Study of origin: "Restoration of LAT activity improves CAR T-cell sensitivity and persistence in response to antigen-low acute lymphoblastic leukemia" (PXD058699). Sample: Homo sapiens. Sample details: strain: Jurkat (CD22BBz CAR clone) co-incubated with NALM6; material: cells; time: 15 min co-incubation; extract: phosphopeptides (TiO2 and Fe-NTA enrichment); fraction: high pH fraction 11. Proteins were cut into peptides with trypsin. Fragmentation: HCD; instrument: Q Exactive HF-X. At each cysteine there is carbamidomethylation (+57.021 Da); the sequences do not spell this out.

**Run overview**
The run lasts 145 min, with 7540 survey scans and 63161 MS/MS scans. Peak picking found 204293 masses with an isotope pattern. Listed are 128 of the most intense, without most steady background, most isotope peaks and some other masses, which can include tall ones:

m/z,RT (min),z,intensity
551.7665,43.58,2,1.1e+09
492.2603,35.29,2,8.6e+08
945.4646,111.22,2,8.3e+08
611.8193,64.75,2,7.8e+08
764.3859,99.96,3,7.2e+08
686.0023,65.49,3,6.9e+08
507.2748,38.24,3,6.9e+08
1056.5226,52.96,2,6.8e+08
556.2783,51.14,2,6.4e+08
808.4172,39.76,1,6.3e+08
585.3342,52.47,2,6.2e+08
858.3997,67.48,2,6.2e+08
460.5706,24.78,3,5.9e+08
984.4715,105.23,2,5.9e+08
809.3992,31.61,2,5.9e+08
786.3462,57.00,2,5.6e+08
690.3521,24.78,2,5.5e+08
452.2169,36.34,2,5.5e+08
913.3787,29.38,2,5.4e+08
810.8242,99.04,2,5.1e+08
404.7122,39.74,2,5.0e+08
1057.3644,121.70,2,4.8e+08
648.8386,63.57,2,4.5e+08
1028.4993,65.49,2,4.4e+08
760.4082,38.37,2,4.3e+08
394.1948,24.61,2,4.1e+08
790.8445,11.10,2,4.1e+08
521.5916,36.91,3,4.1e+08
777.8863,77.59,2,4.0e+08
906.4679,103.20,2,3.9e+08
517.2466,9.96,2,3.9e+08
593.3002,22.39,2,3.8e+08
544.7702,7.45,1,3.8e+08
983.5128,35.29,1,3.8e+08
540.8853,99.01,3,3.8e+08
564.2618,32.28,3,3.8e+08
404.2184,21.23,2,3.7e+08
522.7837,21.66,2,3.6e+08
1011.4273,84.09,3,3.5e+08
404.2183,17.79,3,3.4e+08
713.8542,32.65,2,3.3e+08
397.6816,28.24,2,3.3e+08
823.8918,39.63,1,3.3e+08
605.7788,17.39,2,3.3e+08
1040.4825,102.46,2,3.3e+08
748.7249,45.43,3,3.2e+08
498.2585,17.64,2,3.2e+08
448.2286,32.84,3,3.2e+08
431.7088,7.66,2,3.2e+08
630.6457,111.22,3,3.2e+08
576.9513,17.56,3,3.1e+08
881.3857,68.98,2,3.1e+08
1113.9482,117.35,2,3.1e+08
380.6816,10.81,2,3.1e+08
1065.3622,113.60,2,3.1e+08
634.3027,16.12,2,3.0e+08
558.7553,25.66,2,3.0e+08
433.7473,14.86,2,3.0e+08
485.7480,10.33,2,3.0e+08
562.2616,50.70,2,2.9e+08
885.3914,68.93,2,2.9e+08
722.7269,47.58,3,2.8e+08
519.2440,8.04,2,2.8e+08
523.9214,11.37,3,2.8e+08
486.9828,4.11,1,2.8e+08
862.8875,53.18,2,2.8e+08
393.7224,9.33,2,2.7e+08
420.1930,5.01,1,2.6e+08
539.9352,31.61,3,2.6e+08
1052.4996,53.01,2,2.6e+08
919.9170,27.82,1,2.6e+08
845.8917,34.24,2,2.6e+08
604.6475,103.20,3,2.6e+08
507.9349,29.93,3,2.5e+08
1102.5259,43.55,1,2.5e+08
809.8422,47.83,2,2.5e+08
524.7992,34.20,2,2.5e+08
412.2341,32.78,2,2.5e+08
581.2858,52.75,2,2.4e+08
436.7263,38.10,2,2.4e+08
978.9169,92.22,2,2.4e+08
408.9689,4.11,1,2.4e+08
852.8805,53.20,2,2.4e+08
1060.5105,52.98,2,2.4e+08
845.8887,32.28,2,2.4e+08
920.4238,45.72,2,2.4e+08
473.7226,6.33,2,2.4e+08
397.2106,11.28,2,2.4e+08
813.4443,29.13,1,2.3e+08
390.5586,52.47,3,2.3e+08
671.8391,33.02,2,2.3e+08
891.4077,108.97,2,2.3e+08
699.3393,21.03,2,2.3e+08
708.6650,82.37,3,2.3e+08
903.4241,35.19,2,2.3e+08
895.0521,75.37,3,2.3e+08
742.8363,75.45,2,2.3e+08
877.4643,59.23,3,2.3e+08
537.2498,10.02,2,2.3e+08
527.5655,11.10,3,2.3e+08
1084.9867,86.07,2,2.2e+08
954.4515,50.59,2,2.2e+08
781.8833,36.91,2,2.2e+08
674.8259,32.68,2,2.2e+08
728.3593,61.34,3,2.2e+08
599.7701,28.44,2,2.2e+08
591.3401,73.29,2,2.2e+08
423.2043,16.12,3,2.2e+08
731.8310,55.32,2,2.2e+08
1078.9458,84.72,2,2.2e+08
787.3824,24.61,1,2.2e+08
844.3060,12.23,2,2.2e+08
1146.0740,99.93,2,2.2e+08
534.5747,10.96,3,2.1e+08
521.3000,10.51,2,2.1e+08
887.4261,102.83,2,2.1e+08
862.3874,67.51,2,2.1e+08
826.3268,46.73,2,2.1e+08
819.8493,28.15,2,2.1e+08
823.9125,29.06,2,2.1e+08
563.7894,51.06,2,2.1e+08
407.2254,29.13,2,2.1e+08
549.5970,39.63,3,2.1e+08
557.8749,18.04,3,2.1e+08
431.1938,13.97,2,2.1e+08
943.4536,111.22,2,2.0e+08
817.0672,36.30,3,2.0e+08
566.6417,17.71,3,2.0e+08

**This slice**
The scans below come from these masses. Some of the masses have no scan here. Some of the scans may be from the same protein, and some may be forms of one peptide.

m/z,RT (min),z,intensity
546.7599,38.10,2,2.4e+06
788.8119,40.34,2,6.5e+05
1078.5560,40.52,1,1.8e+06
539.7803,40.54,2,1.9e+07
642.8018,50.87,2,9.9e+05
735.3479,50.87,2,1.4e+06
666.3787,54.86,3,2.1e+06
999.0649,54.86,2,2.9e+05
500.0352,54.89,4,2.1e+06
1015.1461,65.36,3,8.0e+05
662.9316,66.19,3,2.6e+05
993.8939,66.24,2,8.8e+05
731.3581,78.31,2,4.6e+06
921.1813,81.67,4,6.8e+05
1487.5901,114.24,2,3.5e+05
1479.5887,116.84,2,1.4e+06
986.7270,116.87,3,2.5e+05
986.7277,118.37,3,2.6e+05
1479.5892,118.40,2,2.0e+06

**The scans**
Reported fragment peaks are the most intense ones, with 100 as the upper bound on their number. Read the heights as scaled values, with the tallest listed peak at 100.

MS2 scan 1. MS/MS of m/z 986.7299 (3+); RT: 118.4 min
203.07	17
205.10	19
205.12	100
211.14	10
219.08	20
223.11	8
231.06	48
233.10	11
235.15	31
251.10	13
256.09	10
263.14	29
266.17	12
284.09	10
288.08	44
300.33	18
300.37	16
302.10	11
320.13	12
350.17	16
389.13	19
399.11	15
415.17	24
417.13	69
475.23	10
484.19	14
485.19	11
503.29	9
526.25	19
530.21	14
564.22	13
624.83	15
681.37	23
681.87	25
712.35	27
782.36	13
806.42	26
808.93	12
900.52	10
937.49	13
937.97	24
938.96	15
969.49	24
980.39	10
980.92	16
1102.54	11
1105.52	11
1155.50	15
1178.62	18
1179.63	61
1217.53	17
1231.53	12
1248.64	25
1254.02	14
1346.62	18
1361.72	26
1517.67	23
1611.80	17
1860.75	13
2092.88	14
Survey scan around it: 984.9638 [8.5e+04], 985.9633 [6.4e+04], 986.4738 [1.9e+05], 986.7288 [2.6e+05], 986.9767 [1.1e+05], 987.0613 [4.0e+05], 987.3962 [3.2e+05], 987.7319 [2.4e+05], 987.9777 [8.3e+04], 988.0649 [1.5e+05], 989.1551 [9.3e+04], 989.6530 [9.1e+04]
Leading candidate: DDGELGGNFLHSFQNDNYS(+79.97)PSM(+15.99)TMSV
Assignment confidence: 75%
Could also be: DDGELGGNFLHSFQNDNYSPS(+79.97)M(+15.99)TMSV (10%)
Localization is not certain.
Protein: Single-stranded DNA-binding protein 3 (SSBP3, Q9BWW4)
Annotated peaks under the best match: 205.12 -> y2 +SV, 231.06 -> b2 +DD, 288.08 -> b3 +G, 417.13 -> b4 +E, 530.21 -> b5 +L, 1155.50 -> b11, 1517.67 -> b14 +SFQ, 399.11 -> b4-H2O, 2092.88 -> b19-H3PO4, 203.07 -> a2, 389.13 -> a4, 284.09 -> internal-DGE-H2O, 302.10 -> internal-DGE, 320.13 -> internal-TMS

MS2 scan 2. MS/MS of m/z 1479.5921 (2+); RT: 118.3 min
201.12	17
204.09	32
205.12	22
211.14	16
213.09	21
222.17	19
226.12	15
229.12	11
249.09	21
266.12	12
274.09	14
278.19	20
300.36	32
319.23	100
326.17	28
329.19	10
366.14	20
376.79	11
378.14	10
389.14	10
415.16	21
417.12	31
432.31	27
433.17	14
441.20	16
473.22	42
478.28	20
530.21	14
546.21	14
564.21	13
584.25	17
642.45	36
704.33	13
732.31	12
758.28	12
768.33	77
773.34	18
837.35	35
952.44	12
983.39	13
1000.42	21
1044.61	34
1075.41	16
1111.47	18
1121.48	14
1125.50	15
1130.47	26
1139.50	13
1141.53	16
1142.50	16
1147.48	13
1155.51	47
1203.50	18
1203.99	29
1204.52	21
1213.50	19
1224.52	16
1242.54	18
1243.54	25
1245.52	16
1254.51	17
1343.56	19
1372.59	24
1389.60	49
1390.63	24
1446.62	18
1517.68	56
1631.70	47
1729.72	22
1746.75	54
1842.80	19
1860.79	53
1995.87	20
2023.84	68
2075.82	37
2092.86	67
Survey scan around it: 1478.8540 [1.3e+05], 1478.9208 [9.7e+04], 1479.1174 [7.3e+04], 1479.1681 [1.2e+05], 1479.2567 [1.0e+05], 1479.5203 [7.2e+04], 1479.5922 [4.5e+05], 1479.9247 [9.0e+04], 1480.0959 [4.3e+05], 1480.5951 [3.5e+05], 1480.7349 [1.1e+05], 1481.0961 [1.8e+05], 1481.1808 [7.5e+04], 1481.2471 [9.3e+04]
Leading candidate: DDGELGGNFLHSFQNDNYS(+79.97)PSM(+15.99)TMSV
Assignment confidence: 60%
Could also be: DDGELGGNFLHSFQNDNYS(+79.97)PSMTM(+15.99)SV (35%)
Localization is not certain.
Protein: Single-stranded DNA-binding protein 3 (SSBP3, Q9BWW4)
Annotated peaks under the best match: 205.12 -> y2 +SV, 584.25 -> y5 +M(+15.99)TM, 768.33 -> y7 +PS, 417.12 -> b4, 530.21 -> b5 +L, 758.28 -> b8 +GGN, 1155.51 -> b11 +FLH, 1242.54 -> b12 +S, 1389.60 -> b13 +F, 1517.68 -> b14 +Q, 1631.70 -> b15 +N, 1746.75 -> b16 +D, 1860.79 -> b17 +N, 2023.84 -> b18 +Y, 704.33 -> y7-CH4SO, 837.35 -> y8-H3PO4, 1000.42 -> b10-H2O, 1224.52 -> b12-H2O, 1372.59 -> b13-NH3, 1729.72 -> b16-NH3, 1842.80 -> b17-H2O, 2092.86 -> b19-H3PO4, 249.09 -> internal-M(+15.99)T, 433.17 -> internal-PSM(+15.99)T, 1243.54 -> b12+i

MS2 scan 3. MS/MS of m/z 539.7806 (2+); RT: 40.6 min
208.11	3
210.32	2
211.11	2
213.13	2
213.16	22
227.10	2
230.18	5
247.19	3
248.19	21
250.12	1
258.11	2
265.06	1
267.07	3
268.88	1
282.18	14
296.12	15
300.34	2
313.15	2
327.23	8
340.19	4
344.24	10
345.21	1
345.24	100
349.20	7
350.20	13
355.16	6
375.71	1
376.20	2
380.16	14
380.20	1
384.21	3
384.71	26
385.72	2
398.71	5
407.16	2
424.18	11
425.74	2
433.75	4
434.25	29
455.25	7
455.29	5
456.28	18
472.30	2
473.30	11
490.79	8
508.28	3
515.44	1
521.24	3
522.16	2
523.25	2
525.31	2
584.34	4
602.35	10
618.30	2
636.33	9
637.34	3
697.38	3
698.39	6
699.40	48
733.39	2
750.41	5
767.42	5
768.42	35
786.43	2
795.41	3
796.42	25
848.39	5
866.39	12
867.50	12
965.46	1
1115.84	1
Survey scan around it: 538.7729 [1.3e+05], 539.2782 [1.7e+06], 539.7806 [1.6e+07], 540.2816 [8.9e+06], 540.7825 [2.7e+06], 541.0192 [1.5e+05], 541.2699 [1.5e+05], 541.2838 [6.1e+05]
Leading candidate: LVS(+79.97)PEQPPK(+4.03)
Assignment confidence: 99%
Could also be: none close
Protein: Band 4.1-like protein 2 (EPB41L2, O43491)
Annotated peaks: 248.19 -> y2 +PK(+4.03), 345.24 -> y3 +P, 473.30 -> y4 +Q, 602.35 -> y5 +E, 699.40 -> y6 +P, 350.20 -> y6(2+), 866.39 -> y7 +S(+79.97), 965.46 -> y8 +V, 213.16 -> b2 +LV, 380.16 -> b3 +S(+79.97), 230.18 -> y2-H2O, 327.23 -> y3-H2O, 455.29 -> y4-H2O, 456.28 -> y4-NH3, 584.34 -> y5-H2O, 768.42 -> y7-H3PO4, 848.39 -> y7-H2O, 384.71 -> y7-H3PO4(2+), 434.25 -> y8-H3PO4(2+), 282.18 -> b3-H3PO4, 508.28 -> b5-H3PO4, 636.33 -> b6-H3PO4, 733.39 -> b7-H3PO4, 490.79 -> p-H3PO4(2+), 227.10 -> internal-PE, 258.11 -> internal-EQ, 265.06 -> internal-S(+79.97)P, 267.07 -> internal-VS(+79.97), 355.16 -> internal-PEQ, 522.16 -> internal-S(+79.97)PEQ

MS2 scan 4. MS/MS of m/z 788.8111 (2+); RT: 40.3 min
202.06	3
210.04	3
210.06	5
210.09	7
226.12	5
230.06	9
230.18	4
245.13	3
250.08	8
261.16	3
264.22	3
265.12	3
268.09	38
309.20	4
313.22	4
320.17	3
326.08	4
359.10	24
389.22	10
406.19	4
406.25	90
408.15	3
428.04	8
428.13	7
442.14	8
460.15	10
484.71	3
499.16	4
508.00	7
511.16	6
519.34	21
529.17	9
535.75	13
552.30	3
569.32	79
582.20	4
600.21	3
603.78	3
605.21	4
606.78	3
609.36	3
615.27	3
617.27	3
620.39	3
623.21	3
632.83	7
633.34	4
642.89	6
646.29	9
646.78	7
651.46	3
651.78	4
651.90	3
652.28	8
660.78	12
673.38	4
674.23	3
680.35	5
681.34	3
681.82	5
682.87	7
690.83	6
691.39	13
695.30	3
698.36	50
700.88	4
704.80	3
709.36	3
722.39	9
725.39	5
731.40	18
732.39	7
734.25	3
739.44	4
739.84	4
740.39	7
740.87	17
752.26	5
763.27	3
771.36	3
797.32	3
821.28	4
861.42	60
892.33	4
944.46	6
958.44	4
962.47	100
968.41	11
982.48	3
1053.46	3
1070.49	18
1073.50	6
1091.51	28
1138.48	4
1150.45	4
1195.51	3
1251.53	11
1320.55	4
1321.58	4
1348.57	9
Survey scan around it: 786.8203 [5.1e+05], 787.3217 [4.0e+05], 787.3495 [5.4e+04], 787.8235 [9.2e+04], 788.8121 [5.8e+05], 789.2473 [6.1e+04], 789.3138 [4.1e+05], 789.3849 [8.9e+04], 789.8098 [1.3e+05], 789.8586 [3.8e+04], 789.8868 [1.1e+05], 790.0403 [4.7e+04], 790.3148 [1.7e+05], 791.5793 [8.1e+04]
Leading candidate: ASS(+79.97)CETYEYPQR(+6.02)
Assignment confidence: 85%
Could also be: AS(+79.97)SCETYEYPQR(+6.02) (15%)
Localization is not certain.
Protein: GRB2-associated-binding protein 2 (GAB2, Q9UQC2)
Annotated peaks under the best match: 309.20 -> y2 +QR(+6.02), 406.25 -> y3 +P, 569.32 -> y4 +Y, 698.36 -> y5 +E, 861.42 -> y6 +Y, 962.47 -> y7 +T, 1091.51 -> y8 +E, 1251.53 -> y9 +C, 326.08 -> b3 +ASS(+79.97), 389.22 -> y3-NH3, 680.35 -> y5-H2O, 681.34 -> y5-NH3, 944.46 -> y7-H2O, 1073.50 -> y8-H2O, 617.27 -> y9-H2O(2+), 1320.55 -> y10-H3PO4, 226.12 -> internal-PQ, 265.12 -> internal-TY

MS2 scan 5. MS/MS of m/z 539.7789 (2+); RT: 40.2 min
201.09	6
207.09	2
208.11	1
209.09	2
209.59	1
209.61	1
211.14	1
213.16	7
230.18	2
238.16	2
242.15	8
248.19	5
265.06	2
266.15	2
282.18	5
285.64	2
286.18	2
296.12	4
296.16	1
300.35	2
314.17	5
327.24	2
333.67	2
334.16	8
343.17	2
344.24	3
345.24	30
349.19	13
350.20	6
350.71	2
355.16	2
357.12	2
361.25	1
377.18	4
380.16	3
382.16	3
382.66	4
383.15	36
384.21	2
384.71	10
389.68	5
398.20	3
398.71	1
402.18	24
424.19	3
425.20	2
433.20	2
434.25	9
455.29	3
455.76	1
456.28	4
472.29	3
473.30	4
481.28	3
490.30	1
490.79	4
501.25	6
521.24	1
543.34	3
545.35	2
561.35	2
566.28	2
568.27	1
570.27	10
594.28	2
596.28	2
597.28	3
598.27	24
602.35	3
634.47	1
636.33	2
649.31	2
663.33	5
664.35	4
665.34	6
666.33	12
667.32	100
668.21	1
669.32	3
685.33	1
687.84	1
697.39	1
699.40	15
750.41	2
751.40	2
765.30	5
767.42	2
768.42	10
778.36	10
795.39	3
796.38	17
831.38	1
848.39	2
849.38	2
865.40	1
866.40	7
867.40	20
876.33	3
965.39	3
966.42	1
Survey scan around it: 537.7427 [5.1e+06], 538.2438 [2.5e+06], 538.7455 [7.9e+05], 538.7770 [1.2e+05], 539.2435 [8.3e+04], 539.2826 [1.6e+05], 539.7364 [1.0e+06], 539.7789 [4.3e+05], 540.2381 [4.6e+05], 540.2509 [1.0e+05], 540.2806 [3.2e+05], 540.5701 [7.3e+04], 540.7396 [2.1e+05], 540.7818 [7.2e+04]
The same precursor as scan 3 and at about the same time. Shared peaks include that scan's b3, y2, y3, y4, y5, y6, y6(2+) and y7.
Leading candidate: LVS(+79.97)PEQPPK(+4.03)
Assignment confidence: 99%
Could also be: none close
Protein: Band 4.1-like protein 2 (EPB41L2, O43491)
Annotated peaks: 248.19 -> y2 +PK(+4.03), 345.24 -> y3 +P, 473.30 -> y4 +Q, 602.35 -> y5 +E, 699.40 -> y6 +P, 350.20 -> y6(2+), 866.40 -> y7 +S(+79.97), 213.16 -> b2 +LV, 380.16 -> b3 +S(+79.97), 230.18 -> y2-H2O, 327.24 -> y3-H2O, 455.29 -> y4-H2O, 456.28 -> y4-NH3, 768.42 -> y7-H3PO4, 848.39 -> y7-H2O, 384.71 -> y7-H3PO4(2+), 434.25 -> y8-H3PO4(2+), 282.18 -> b3-H3PO4, 636.33 -> b6-H3PO4, 490.79 -> p-H3PO4(2+)

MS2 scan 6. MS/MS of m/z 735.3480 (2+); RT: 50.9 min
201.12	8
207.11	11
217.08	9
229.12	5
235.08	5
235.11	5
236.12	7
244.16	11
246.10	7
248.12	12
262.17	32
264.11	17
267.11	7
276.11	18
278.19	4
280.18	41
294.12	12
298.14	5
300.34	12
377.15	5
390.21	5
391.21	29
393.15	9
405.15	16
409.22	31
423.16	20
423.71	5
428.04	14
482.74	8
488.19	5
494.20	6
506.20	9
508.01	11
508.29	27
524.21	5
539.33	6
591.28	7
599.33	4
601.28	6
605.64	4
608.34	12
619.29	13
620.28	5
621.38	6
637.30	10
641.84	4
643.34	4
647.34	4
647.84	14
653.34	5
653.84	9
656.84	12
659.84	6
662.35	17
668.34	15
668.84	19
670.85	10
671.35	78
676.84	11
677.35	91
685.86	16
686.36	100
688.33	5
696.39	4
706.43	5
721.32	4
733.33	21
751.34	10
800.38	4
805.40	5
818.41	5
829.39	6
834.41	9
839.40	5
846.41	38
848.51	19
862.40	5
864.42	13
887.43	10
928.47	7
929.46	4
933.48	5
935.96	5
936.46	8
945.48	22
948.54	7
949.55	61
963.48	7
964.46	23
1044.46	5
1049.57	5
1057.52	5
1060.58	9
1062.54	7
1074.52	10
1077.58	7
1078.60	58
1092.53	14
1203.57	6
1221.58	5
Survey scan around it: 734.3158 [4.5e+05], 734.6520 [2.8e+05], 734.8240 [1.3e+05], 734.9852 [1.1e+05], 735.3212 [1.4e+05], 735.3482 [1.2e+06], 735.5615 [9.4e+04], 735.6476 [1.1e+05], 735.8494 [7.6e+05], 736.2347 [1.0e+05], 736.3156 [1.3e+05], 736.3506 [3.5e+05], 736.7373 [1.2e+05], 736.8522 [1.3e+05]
Leading candidate: S(+79.97)SHETLNIVEEK(+4.03)
Assignment confidence: 60%
Could also be: SS(+79.97)HETLNIVEEK(+4.03) (35%)
Localization is not certain.
Protein: Band 4.1-like protein 2 (EPB41L2, O43491)
Annotated peaks under the best match: 280.18 -> y2 +EK(+4.03), 409.22 -> y3 +E, 508.29 -> y4 +V, 621.38 -> y5 +I, 848.51 -> y7 +LN, 949.55 -> y8 +T, 1078.60 -> y9 +E, 608.34 -> y10(2+) +H, 262.17 -> y2-H2O, 391.21 -> y3-H2O, 1060.58 -> y9-H2O, 599.33 -> y10-H2O(2+), 294.12 -> b3-H3PO4, 423.16 -> b4-H3PO4, 524.21 -> b5-H3PO4, 751.34 -> b7-H3PO4, 864.42 -> b8-H3PO4, 1092.53 -> b10-H3PO4, 1221.58 -> b11-H3PO4, 686.36 -> p-H3PO4(2+)

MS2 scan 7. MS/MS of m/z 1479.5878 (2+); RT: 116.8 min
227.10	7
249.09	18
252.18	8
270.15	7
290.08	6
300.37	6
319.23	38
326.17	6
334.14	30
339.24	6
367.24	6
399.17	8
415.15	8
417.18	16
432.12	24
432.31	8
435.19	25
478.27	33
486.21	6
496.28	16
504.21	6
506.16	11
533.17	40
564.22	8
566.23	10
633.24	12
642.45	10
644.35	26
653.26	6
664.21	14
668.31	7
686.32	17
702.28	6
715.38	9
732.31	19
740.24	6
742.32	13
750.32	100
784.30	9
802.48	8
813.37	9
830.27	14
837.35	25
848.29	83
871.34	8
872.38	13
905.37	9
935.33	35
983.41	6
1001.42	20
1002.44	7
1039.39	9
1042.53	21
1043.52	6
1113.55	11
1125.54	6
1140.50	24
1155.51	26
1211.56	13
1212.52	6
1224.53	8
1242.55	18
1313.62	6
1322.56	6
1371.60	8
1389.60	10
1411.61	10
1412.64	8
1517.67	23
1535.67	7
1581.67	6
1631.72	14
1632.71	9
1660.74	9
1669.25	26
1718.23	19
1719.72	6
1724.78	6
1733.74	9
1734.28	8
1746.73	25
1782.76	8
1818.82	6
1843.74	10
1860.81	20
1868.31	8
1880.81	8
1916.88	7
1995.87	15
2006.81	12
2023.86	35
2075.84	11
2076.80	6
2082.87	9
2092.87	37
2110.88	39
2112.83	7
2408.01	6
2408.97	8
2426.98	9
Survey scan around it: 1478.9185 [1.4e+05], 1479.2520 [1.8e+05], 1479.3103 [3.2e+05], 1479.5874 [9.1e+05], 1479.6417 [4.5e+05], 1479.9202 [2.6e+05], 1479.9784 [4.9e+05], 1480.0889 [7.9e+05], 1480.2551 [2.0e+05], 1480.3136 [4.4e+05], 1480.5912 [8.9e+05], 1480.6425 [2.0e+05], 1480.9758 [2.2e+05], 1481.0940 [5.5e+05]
Leading candidate: DDGELGGNFLHSFQNDNYSPSMTM(+15.99)S(+79.97)V
Assignment confidence: 98%
Could also be: none close
Protein: Single-stranded DNA-binding protein 3 (SSBP3, Q9BWW4)
Annotated peaks: 432.12 -> y3 +M(+15.99)S(+79.97)V, 533.17 -> y4 +T, 664.21 -> y5 +M, 848.29 -> y7 +PS, 935.33 -> y8 +S, 905.37 -> b9, 1155.51 -> b11 +LH, 1242.55 -> b12 +S, 1389.60 -> b13 +F, 1517.67 -> b14 +Q, 1631.72 -> b15 +N, 1746.73 -> b16 +D, 1860.81 -> b17 +N, 2023.86 -> b18 +Y, 2110.88 -> b19 +S, 334.14 -> y3-H3PO4, 435.19 -> y4-H3PO4, 566.23 -> y5-H3PO4, 653.26 -> y6-H3PO4, 750.32 -> y7-H3PO4, 784.30 -> y7-CH4SO, 830.27 -> y7-H2O, 837.35 -> y8-H3PO4, 1001.42 -> b10-NH3, 1224.53 -> b12-H2O, 1371.60 -> b13-H2O, 1843.74 -> b17-NH3, 2006.81 -> b18-NH3, 2092.87 -> b19-H2O, 2408.01 -> b22-H2O, 2408.97 -> b22-NH3, 249.09 -> internal-TM(+15.99), 417.18 -> internal-PSMT, 564.22 -> internal-PSMTM(+15.99)

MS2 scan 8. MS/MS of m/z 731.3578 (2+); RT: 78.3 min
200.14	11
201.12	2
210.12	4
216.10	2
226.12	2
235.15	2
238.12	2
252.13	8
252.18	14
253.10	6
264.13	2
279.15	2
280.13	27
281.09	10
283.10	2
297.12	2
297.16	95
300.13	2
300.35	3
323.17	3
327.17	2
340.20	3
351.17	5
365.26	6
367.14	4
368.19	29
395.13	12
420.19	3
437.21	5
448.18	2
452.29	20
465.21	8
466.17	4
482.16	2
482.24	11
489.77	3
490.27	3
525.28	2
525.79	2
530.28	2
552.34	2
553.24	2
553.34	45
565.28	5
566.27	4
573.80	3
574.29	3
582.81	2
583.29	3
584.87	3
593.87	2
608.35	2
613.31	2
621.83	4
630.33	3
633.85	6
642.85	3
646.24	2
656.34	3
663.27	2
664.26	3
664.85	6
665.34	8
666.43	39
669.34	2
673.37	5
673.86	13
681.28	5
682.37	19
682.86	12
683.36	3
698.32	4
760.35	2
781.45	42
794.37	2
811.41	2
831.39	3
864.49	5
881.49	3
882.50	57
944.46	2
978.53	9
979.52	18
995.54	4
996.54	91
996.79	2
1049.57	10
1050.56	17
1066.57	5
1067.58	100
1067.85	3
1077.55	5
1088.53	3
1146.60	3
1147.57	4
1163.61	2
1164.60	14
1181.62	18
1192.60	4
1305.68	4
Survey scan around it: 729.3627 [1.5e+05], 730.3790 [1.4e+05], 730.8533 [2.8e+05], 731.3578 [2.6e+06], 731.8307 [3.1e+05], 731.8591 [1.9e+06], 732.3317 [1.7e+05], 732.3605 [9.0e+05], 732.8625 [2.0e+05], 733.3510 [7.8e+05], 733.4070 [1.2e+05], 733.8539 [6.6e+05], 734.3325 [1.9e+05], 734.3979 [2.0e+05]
Leading candidate: S(+79.97)LNANTDITSLAR(+6.02)
Assignment confidence: 99%
Could also be: none close
Protein: Kinesin-associated protein 3 (KIFAP3, Q92845)
Annotated peaks: 252.18 -> y2 +AR(+6.02), 365.26 -> y3 +L, 452.29 -> y4 +S, 553.34 -> y5 +T, 666.43 -> y6 +I, 781.45 -> y7 +D, 882.50 -> y8 +T, 996.54 -> y9 +N, 1067.58 -> y10 +A, 1181.62 -> y11 +N, 281.09 -> b2 +S(+79.97)L, 395.13 -> b3 +N, 466.17 -> b4 +A, 235.15 -> y2-NH3, 864.49 -> y8-H2O, 978.53 -> y9-H2O, 979.52 -> y9-NH3, 489.77 -> y9-H2O(2+), 490.27 -> y9-NH3(2+), 1049.57 -> y10-H2O, 1050.56 -> y10-NH3, 525.28 -> y10-H2O(2+), 525.79 -> y10-NH3(2+), 1163.61 -> y11-H2O, 1164.60 -> y11-NH3, 582.81 -> y11-NH3(2+), 297.16 -> b3-H3PO4, 368.19 -> b4-H3PO4, 482.24 -> b5-H3PO4, 698.32 -> b7-H3PO4, 253.10 -> a2, 367.14 -> a3, 682.37 -> p-H3PO4(2+), 201.12 -> internal-SL, 216.10 -> internal-NT, 300.13 -> internal-NAN

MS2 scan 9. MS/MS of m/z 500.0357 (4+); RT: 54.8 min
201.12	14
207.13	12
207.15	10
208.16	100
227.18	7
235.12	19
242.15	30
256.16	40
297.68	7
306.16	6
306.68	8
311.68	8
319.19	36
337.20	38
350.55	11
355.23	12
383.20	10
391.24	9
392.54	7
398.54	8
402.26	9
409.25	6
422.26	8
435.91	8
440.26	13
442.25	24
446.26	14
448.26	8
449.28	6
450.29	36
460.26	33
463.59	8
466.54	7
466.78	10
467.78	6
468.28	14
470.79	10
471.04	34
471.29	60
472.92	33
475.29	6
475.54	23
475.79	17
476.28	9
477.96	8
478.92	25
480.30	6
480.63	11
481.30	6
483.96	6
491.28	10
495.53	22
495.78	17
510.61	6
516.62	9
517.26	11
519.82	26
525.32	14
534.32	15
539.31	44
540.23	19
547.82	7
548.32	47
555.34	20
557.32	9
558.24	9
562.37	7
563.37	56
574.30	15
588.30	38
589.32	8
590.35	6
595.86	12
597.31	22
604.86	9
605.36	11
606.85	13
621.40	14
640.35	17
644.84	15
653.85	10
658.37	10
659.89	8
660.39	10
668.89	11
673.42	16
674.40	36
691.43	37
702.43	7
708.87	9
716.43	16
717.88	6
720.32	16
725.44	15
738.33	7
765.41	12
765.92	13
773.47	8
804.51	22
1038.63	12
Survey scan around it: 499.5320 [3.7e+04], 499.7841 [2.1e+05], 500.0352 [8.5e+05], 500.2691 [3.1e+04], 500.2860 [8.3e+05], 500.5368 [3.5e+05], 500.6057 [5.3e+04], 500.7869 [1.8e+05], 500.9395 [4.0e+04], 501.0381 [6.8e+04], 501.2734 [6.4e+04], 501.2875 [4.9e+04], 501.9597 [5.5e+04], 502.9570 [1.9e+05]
Leading candidate: EVR(+6.02)S(+79.97)PTK(+4.03)APHLQLIEGK(+4.03)
Assignment confidence: 99%
Could also be: none close
Protein: Band 4.1-like protein 2 (EPB41L2, O43491)
Annotated peaks: 208.16 -> y2 +GK(+4.03), 337.20 -> y3 +E, 450.29 -> y4 +I, 563.37 -> y5 +L, 691.43 -> y6 +Q, 804.51 -> y7 +L, 471.29 -> y8(2+) +H, 1038.63 -> y9 +P, 519.82 -> y9(2+), 555.34 -> y10(2+) +A, 621.40 -> y11(2+) +K(+4.03), 480.63 -> y13(3+) +PT, 590.35 -> y15(3+) +R(+6.02)S(+79.97), 467.78 -> y16(4+) +V, 391.24 -> b3 +EVR(+6.02), 558.24 -> b4 +S(+79.97), 597.31 -> b10(2+), 398.54 -> b10(3+), 653.85 -> b11(2+) +L, 717.88 -> b12(2+) +Q, 478.92 -> b12(3+), 516.62 -> b13(3+) +L, 319.19 -> y3-H2O, 673.42 -> y6-H2O, 674.40 -> y6-NH3, 460.26 -> b4-H3PO4, 540.23 -> b4-H2O, 557.32 -> b5-H3PO4, 658.37 -> b6-H3PO4, 738.33 -> b6-H2O, 548.32 -> b10-H3PO4(2+), 588.30 -> b10-H2O(2+), 604.86 -> b11-H3PO4(2+), 644.84 -> b11-H2O(2+), 668.89 -> b12-H3PO4(2+), 708.87 -> b12-H2O(2+), 725.44 -> b13-H3PO4(2+), 765.41 -> b13-H2O(2+), 765.92 -> b13-NH3(2+), 201.12 -> a2, 475.54 -> p-H3PO4(4+), 495.53 -> p-H2O(4+), 495.78 -> p-NH3(4+), 207.13 -> internal-PH-CO, 227.18 -> internal-LI, 235.12 -> internal-PH, 242.15 -> internal-LQ, 306.16 -> internal-APH, 355.23 -> internal-LQL, 702.43 -> internal-PHLQLI, 475.79 -> p-H3PO4(4+)+i, 605.36 -> b11-H3PO4(2+)+i

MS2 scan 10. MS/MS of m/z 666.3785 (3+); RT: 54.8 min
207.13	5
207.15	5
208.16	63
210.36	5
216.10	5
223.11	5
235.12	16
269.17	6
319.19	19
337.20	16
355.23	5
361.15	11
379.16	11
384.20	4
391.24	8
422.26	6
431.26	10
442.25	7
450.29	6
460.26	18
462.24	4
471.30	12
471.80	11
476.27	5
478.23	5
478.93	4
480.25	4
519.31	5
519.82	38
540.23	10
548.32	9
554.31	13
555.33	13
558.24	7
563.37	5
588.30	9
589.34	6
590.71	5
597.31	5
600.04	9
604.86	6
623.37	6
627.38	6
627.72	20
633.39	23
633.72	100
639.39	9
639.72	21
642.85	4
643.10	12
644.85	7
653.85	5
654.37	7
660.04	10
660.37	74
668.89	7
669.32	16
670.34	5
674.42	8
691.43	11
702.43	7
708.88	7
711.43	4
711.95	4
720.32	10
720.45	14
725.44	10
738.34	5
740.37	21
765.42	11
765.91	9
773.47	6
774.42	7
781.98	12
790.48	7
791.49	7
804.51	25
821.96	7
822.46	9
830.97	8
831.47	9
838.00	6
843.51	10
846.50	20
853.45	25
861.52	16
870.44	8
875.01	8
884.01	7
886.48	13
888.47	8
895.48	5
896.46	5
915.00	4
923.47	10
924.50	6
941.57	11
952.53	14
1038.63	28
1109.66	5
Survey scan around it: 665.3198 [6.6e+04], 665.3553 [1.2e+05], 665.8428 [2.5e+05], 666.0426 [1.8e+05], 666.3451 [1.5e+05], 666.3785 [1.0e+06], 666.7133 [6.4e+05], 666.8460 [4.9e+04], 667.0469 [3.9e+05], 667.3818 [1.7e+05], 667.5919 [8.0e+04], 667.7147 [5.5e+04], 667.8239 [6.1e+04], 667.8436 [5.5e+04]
Same neutral mass as scan 9, in a different charge state and at about the same time. Shared peaks include scan 9's y3, y4, y5, y6, y7, y9, y9(2+) and y10(2+).
Leading candidate: EVR(+6.02)S(+79.97)PTK(+4.03)APHLQLIEGK(+4.03)
Assignment confidence: 99%
Could also be: none close
Protein: Band 4.1-like protein 2 (EPB41L2, O43491)
Annotated peaks: 208.16 -> y2 +GK(+4.03), 337.20 -> y3 +E, 450.29 -> y4 +I, 563.37 -> y5 +L, 691.43 -> y6 +Q, 804.51 -> y7 +L, 941.57 -> y8 +H, 1038.63 -> y9 +P, 519.82 -> y9(2+), 1109.66 -> y10 +A, 555.33 -> y10(2+), 720.45 -> y13(2+) +PTK(+4.03), 391.24 -> b3 +EVR(+6.02), 558.24 -> b4 +S(+79.97), 888.47 -> b7 +PTK(+4.03), 480.25 -> b8(2+) +A, 597.31 -> b10(2+) +PH, 653.85 -> b11(2+) +L, 774.42 -> b13(2+) +QL, 830.97 -> b14(2+) +I, 895.48 -> b15(2+) +E, 319.19 -> y3-H2O, 711.43 -> y13-H2O(2+), 711.95 -> y13-NH3(2+), 460.26 -> b4-H3PO4, 540.23 -> b4-H2O, 738.34 -> b6-H2O, 790.48 -> b7-H3PO4, 870.44 -> b7-H2O, 861.52 -> b8-H3PO4, 431.26 -> b8-H3PO4(2+), 548.32 -> b10-H3PO4(2+), 588.30 -> b10-H2O(2+), 604.86 -> b11-H3PO4(2+), 644.85 -> b11-H2O(2+), 668.89 -> b12-H3PO4(2+), 708.88 -> b12-H2O(2+), 725.44 -> b13-H3PO4(2+), 765.42 -> b13-H2O(2+), 765.91 -> b13-NH3(2+), 781.98 -> b14-H3PO4(2+), 821.96 -> b14-H2O(2+), 822.46 -> b14-NH3(2+), 846.50 -> b15-H3PO4(2+), 886.48 -> b15-H2O(2+), 875.01 -> b16-H3PO4(2+), 915.00 -> b16-H2O(2+), 633.72 -> p-H3PO4(3+), 660.37 -> p-H2O(3+), 207.13 -> internal-PH-CO, 235.12 -> internal-PH, 355.23 -> internal-LQL, 589.34 -> internal-PHLQL, 702.43 -> internal-PHLQLI, 791.49 -> b7-H3PO4+i, 831.47 -> b14(2+)+i

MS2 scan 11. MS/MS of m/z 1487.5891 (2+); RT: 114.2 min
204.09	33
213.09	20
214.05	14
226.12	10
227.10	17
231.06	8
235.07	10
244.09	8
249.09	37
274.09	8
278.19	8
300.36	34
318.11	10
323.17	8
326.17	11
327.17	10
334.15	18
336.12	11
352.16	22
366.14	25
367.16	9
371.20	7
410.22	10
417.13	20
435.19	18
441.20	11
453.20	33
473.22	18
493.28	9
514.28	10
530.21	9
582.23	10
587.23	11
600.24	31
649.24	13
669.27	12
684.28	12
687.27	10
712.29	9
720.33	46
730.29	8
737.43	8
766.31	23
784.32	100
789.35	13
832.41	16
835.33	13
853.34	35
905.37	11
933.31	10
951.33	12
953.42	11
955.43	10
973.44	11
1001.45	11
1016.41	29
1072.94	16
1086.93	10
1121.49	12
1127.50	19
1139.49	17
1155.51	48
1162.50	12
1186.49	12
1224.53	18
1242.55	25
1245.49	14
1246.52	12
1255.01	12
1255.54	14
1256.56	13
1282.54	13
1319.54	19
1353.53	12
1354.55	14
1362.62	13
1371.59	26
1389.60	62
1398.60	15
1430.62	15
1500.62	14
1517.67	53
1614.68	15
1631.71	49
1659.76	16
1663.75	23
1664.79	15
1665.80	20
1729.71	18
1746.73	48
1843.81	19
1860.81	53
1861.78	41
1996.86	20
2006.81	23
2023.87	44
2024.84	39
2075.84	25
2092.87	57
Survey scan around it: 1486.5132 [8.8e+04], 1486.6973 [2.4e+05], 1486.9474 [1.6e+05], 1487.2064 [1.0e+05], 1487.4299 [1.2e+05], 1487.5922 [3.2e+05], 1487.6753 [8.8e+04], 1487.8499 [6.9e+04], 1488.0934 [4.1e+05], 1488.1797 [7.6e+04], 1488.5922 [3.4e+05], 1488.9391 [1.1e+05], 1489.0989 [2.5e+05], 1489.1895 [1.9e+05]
Against scan 7, this peptide measures about 16.00 Da heavier. Shared peaks include scan 7's b11, b12, b13, b14, b15, b16, b17 and b18. Shifted by that mass: that scan's y8 to 951.33.
Leading candidate: DDGELGGNFLHSFQNDNYS(+79.97)PSM(+15.99)TM(+15.99)SV
Assignment confidence: 99%
Could also be: none close
Protein: Single-stranded DNA-binding protein 3 (SSBP3, Q9BWW4)
Annotated peaks: 352.16 -> y3 +M(+15.99)SV, 453.20 -> y4 +T, 600.24 -> y5 +M(+15.99), 687.27 -> y6 +S, 784.32 -> y7 +P, 951.33 -> y8 +S(+79.97), 231.06 -> b2 +DD, 417.13 -> b4 +GE, 530.21 -> b5 +L, 587.23 -> b6 +G, 905.37 -> b9 +GNF, 1155.51 -> b11 +LH, 1242.55 -> b12 +S, 1389.60 -> b13 +F, 1517.67 -> b14 +Q, 1631.71 -> b15 +N, 1746.73 -> b16 +D, 1860.81 -> b17 +N, 2023.87 -> b18 +Y, 334.15 -> y3-H2O, 435.19 -> y4-H2O, 582.23 -> y5-H2O, 669.27 -> y6-H2O, 720.33 -> y7-CH4SO, 766.31 -> y7-H2O, 853.34 -> y8-H3PO4, 933.31 -> y8-H2O, 1016.41 -> y9-H3PO4, 1245.49 -> y11-H3PO4, 1224.53 -> b12-H2O, 1371.59 -> b13-H2O, 1500.62 -> b14-NH3, 1614.68 -> b15-NH3, 1729.71 -> b16-NH3, 2006.81 -> b18-NH3, 2092.87 -> b19-H3PO4, 1086.93 -> b19-H2O(2+), 235.07 -> internal-SM(+15.99), 249.09 -> internal-M(+15.99)T, 336.12 -> internal-SM(+15.99)T

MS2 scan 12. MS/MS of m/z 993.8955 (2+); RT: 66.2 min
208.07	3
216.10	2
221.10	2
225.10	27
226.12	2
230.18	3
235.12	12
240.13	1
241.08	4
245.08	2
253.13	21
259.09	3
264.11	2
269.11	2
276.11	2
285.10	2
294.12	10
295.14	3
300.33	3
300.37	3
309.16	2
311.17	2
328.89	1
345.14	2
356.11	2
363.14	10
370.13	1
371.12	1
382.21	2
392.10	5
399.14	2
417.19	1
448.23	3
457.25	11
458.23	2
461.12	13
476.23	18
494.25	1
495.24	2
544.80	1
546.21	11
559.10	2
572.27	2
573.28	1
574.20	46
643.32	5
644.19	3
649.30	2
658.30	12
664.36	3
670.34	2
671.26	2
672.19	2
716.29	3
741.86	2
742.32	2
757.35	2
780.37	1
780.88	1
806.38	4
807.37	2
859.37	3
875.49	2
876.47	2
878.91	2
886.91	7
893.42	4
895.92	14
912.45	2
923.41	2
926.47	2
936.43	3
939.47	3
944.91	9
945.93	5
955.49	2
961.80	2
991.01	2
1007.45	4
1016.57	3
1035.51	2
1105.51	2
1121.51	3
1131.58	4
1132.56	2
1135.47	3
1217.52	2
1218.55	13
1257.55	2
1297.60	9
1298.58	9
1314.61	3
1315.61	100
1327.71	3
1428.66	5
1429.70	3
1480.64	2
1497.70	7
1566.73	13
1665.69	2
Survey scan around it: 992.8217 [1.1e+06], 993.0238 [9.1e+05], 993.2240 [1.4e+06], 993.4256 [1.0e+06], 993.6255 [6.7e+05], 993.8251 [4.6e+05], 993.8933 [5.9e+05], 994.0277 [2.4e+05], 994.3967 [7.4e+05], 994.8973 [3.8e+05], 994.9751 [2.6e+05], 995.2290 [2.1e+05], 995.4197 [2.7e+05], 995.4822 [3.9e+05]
Leading candidate: SHS(+79.97)S(+79.97)LPPNNSYADFER(+6.02)
Assignment confidence: 95%
Could also be: none close
Protein: Death-associated protein kinase 3 (DAPK3, O43293)
Annotated peaks: 457.25 -> y3 +FER(+6.02), 572.27 -> y4 +D, 643.32 -> y5 +A, 806.38 -> y6 +Y, 893.42 -> y7 +S, 1007.45 -> y8 +N, 1121.51 -> y9 +N, 1218.55 -> y10 +P, 1315.61 -> y11 +P, 658.30 -> y11(2+), 1428.66 -> y12 +L, 225.10 -> b2 +SH, 392.10 -> b3 +S(+79.97), 559.10 -> b4 +S(+79.97), 672.19 -> b5 +L, 1297.60 -> y11-H2O, 1298.58 -> y11-NH3, 649.30 -> y11-H2O(2+), 1497.70 -> y13-H3PO4, 294.12 -> b3-H3PO4, 461.12 -> b4-H3PO4, 574.20 -> b5-H3PO4, 671.26 -> b6-H3PO4, 644.19 -> a5, 944.91 -> p-H3PO4(2+), 309.16 -> internal-PPN

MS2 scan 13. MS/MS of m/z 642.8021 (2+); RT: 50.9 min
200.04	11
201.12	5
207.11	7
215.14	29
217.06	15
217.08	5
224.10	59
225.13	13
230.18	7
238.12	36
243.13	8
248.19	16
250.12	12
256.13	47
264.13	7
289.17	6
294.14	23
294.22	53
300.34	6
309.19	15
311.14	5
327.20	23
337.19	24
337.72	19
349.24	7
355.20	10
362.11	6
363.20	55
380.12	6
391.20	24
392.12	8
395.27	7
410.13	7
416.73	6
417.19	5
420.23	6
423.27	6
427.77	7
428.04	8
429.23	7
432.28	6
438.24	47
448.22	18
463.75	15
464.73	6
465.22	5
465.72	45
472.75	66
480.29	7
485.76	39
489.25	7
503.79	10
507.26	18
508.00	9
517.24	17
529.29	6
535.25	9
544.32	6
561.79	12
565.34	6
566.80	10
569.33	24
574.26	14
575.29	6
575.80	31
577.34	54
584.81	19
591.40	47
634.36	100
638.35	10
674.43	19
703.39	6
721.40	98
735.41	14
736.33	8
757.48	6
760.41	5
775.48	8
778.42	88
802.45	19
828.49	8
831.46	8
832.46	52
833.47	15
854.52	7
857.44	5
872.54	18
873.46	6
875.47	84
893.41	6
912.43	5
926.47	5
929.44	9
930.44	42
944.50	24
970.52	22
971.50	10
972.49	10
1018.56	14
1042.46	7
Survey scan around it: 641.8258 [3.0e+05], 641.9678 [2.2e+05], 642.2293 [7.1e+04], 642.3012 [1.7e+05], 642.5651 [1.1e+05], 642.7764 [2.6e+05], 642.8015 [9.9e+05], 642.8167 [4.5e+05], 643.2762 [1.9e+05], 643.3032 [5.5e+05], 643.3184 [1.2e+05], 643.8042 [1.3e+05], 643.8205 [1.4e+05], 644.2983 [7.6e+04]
Leading candidate: EIS(+79.97)PGSGPGEIR(+6.02)
Assignment confidence: 99%
Could also be: none close
Protein: Band 4.1-like protein 2 (EPB41L2, O43491)
Annotated peaks: 294.22 -> y2 +IR(+6.02), 423.27 -> y3 +E, 480.29 -> y4 +G, 577.34 -> y5 +P, 634.36 -> y6 +G, 721.40 -> y7 +S, 778.42 -> y8 +G, 875.47 -> y9 +P, 438.24 -> y9(2+), 243.13 -> b2 +EI, 410.13 -> b3 +S(+79.97), 703.39 -> y7-H2O, 760.41 -> y8-H2O, 429.23 -> y9-H2O(2+), 944.50 -> y10-H3PO4, 472.75 -> y10-H3PO4(2+), 529.29 -> y11-H3PO4(2+), 225.13 -> b2-H2O, 392.12 -> b3-H2O, 893.41 -> b10-H3PO4, 215.14 -> a2

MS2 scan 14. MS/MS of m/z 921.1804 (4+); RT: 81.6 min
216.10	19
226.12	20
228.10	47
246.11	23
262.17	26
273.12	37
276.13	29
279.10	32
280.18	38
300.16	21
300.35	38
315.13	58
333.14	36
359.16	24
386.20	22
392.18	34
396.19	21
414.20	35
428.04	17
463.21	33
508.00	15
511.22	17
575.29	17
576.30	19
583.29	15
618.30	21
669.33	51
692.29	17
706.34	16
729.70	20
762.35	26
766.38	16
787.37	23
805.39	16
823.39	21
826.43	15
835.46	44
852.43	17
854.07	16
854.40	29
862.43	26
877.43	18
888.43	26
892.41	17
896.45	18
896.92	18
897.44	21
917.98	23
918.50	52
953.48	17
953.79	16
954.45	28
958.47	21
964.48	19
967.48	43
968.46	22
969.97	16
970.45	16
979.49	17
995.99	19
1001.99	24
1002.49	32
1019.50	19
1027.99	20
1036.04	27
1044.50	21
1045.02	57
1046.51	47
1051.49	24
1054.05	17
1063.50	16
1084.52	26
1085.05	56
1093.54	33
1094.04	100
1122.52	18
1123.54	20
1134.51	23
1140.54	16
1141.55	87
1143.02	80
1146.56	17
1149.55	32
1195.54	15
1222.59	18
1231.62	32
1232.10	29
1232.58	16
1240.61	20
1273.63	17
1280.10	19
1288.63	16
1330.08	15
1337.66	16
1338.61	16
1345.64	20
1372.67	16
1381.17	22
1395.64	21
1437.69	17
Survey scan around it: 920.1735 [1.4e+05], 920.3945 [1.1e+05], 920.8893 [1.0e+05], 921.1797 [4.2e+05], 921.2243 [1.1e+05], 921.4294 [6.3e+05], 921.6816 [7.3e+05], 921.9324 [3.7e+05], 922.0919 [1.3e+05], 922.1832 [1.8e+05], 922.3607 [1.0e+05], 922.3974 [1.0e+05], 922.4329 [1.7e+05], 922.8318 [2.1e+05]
Leading candidate: STGSVDYLALDFQPSS(+79.97)PS(+79.97)PHR(+6.02)K(+4.03)PSTSSVTSDEK(+4.03)
Assignment confidence: 90%
Could also be: none close
Protein: GRB2-associated-binding protein 2 (GAB2, Q9UQC2)
Annotated peaks: 280.18 -> y2 +EK(+4.03), 583.29 -> y5 +TSD, 1044.50 -> y10, 1141.55 -> y11 +P, 835.46 -> y15(2+), 967.48 -> y17(2+) +PS(+79.97), 1143.02 -> y20(2+) +PSS(+79.97), 762.35 -> y20(3+), 854.07 -> y22(3+) +FQ, 892.41 -> y23(3+) +D, 953.79 -> y25(3+) +AL, 246.11 -> b3 +STG, 333.14 -> b4 +S, 823.39 -> b8, 1122.52 -> b11 +ALD, 262.17 -> y2-H2O, 1123.54 -> y11-H2O, 918.50 -> y17-H3PO4(2+), 958.47 -> y17-H2O(2+), 1001.99 -> y18-H3PO4(2+), 1094.04 -> y20-H3PO4(2+), 1134.51 -> y20-NH3(2+), 1231.62 -> y22-H3PO4(2+), 1345.64 -> y24-H3PO4(2+), 1381.17 -> y25-H3PO4(2+), 1437.69 -> y26-H3PO4(2+), 228.10 -> b3-H2O, 315.13 -> b4-H2O, 414.20 -> b5-H2O, 692.29 -> b7-H2O, 300.16 -> internal-ALD, 359.16 -> internal-GSVD, 392.18 -> internal-DYL, 854.40 -> y22(3+)+i, 1002.49 -> y18-H3PO4(2+)+i

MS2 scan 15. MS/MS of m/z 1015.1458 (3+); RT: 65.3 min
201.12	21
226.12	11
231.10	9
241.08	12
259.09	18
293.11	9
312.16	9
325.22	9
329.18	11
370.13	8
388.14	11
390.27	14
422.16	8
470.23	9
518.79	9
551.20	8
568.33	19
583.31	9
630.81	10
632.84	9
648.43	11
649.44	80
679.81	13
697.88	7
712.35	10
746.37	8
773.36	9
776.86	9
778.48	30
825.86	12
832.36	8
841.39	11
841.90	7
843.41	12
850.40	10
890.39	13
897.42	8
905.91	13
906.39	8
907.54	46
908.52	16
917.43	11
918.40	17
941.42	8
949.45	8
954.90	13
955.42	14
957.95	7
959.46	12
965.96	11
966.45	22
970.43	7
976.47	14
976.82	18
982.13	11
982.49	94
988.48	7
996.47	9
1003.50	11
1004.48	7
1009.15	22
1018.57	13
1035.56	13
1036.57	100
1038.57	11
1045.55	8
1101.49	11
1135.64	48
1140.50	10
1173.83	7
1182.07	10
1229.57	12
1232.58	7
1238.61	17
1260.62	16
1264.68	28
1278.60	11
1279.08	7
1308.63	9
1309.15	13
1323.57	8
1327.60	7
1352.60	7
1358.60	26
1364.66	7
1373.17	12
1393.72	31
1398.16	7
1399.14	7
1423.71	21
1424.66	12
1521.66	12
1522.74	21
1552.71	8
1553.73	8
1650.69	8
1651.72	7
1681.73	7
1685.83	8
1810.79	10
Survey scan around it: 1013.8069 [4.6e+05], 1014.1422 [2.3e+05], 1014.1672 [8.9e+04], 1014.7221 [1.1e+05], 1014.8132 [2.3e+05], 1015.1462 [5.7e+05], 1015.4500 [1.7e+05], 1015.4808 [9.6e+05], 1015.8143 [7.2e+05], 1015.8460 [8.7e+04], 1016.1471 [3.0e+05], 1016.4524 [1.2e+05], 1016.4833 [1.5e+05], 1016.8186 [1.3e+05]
Leading candidate: VTEGT(+79.97)IR(+6.02)EEQEYEEEVEEEPR(+6.02)PAAK(+4.03)
Assignment confidence: 99%
Could also be: none close
Protein: Band 4.1-like protein 2 (EPB41L2, O43491)
Annotated peaks: 390.27 -> y4, 649.44 -> y6 +PR(+6.02), 325.22 -> y6(2+), 778.48 -> y7 +E, 907.54 -> y8 +E, 1036.57 -> y9 +E, 518.79 -> y9(2+), 1135.64 -> y10 +V, 568.33 -> y10(2+), 1264.68 -> y11 +E, 632.84 -> y11(2+), 1393.72 -> y12 +E, 1685.83 -> y14 +YE, 1182.07 -> y19(2+), 1238.61 -> y20(2+) +I, 201.12 -> b2 +VT, 843.41 -> b7, 1101.49 -> b9 +EE, 1229.57 -> b10 +Q, 1358.60 -> b11 +E, 679.81 -> b11(2+), 1521.66 -> b12 +Y, 1650.69 -> b13 +E, 825.86 -> b13(2+), 890.39 -> b14(2+) +E, 954.90 -> b15(2+) +E, 1327.60 -> b21(2+), 1018.57 -> y9-H2O, 1308.63 -> y22-H3PO4(2+), 1373.17 -> y23-H3PO4(2+), 1423.71 -> y24-H3PO4(2+), 312.16 -> b3-H2O, 470.23 -> b5-H3PO4, 583.31 -> b6-H3PO4, 955.42 -> b8-NH3, 1003.50 -> b9-H3PO4, 1260.62 -> b11-H3PO4, 630.81 -> b11-H3PO4(2+), 712.35 -> b12-H3PO4(2+), 1552.71 -> b13-H3PO4, 776.86 -> b13-H3PO4(2+), 841.39 -> b14-H3PO4(2+), 1810.79 -> b15-H3PO4, 905.91 -> b15-H3PO4(2+), 1278.60 -> b21-H3PO4(2+), 1398.16 -> b24-H3PO4(2+), 982.49 -> p-H3PO4(3+), 1009.15 -> p-H2O(3+), 231.10 -> internal-TE, 241.08 -> internal-EE-H2O, 259.09 -> internal-EE, 293.11 -> internal-EY, 370.13 -> internal-EEE-H2O, 388.14 -> internal-EEE, 422.16 -> internal-EYE, 551.20 -> internal-EYEE

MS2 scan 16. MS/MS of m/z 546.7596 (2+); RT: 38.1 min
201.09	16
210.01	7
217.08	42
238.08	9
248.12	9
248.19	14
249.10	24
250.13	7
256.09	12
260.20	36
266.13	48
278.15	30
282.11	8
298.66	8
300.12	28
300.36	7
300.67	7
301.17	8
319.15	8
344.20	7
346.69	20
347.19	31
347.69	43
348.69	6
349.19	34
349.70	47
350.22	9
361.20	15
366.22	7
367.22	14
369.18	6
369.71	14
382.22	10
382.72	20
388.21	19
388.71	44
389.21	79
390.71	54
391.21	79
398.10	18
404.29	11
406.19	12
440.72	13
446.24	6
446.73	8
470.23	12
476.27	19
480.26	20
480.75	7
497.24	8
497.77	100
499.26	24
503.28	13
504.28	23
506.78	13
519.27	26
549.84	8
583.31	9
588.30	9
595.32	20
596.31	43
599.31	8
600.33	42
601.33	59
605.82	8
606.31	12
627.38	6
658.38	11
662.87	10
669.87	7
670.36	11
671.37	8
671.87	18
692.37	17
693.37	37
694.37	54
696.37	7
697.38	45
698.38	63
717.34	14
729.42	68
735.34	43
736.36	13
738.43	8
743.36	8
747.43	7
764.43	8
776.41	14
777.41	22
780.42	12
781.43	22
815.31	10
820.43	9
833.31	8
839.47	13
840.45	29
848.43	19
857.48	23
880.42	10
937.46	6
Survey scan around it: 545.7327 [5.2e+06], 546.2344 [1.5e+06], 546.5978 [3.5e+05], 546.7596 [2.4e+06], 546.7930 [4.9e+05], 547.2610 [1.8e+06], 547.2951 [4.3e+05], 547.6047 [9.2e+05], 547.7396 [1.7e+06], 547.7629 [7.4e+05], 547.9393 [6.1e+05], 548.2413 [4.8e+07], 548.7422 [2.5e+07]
Leading candidate: HQAS(+79.97)ISELK
Assignment confidence: 98%
Could also be: none close
Protein: Band 4.1-like protein 2 (EPB41L2, O43491)
Annotated peaks: 260.20 -> y2 +LK, 476.27 -> y4 +SE, 266.13 -> b2 +HQ, 833.31 -> b7, 658.38 -> y6-H3PO4, 729.42 -> y7-H3PO4, 857.48 -> y8-H3PO4, 937.46 -> y8-H2O, 248.12 -> b2-H2O, 249.10 -> b2-NH3, 319.15 -> b3-H2O, 406.19 -> b4-H3PO4, 519.27 -> b5-H3PO4, 300.12 -> b5-H2O(2+), 606.31 -> b6-H3PO4, 735.34 -> b7-H3PO4, 815.31 -> b7-H2O, 848.43 -> b8-H3PO4, 497.77 -> p-H3PO4(2+)

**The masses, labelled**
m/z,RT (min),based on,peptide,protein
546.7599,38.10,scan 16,HQAS(+79.97)ISELK,EPB41L2
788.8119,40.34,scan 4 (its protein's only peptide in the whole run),ASS(+79.97)CETYEYPQR(+6.02) (site uncertain),GAB2 (rests on one peptide)
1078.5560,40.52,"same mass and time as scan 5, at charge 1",LVS(+79.97)PEQPPK(+4.03),EPB41L2
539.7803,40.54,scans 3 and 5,LVS(+79.97)PEQPPK(+4.03),EPB41L2
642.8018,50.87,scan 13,EIS(+79.97)PGSGPGEIR(+6.02),EPB41L2
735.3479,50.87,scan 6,S(+79.97)SHETLNIVEEK(+4.03) (site uncertain),EPB41L2
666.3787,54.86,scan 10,EVR(+6.02)S(+79.97)PTK(+4.03)APHLQLIEGK(+4.03),EPB41L2
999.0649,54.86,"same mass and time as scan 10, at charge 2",EVR(+6.02)S(+79.97)PTK(+4.03)APHLQLIEGK(+4.03),EPB41L2
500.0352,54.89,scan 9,EVR(+6.02)S(+79.97)PTK(+4.03)APHLQLIEGK(+4.03),EPB41L2
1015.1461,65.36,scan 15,VTEGT(+79.97)IR(+6.02)EEQEYEEEVEEEPR(+6.02)PAAK(+4.03),EPB41L2
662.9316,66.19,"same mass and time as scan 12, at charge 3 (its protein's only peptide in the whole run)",SHS(+79.97)S(+79.97)LPPNNSYADFER(+6.02),DAPK3 (rests on one peptide)
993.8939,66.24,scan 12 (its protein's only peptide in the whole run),SHS(+79.97)S(+79.97)LPPNNSYADFER(+6.02),DAPK3 (rests on one peptide)
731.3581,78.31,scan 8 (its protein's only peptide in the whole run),S(+79.97)LNANTDITSLAR(+6.02),KIFAP3 (rests on one peptide)
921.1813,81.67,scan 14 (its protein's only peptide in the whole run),STGSVDYLALDFQPSS(+79.97)PS(+79.97)PHR(+6.02)K(+4.03)PSTSSVTSDEK(+4.03),GAB2 (rests on one peptide)
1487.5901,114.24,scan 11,DDGELGGNFLHSFQNDNYS(+79.97)PSM(+15.99)TM(+15.99)SV,SSBP3
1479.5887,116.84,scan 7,DDGELGGNFLHSFQNDNYSPSMTM(+15.99)S(+79.97)V,SSBP3
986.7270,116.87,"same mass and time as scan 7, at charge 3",DDGELGGNFLHSFQNDNYSPSMTM(+15.99)S(+79.97)V,SSBP3
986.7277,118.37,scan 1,DDGELGGNFLHSFQNDNYS(+79.97)PSM(+15.99)TMSV (site uncertain),SSBP3
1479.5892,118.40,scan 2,DDGELGGNFLHSFQNDNYS(+79.97)PSM(+15.99)TMSV (site uncertain),SSBP3

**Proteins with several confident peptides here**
- Scans 3, 5, 6, 9, 10, 13, 15 and 16: 6 peptides of Band 4.1-like protein 2 (EPB41L2, O43491). These scans cover residues 497-505, 595-611, 644-652, 682-693, 713-724 and 762-786 of its 1005 residues.
- Scans 4 and 14: 2 peptides of GRB2-associated-binding protein 2 (GAB2, Q9UQC2). These scans cover residues 403-414 and 608-640 of its 676 residues.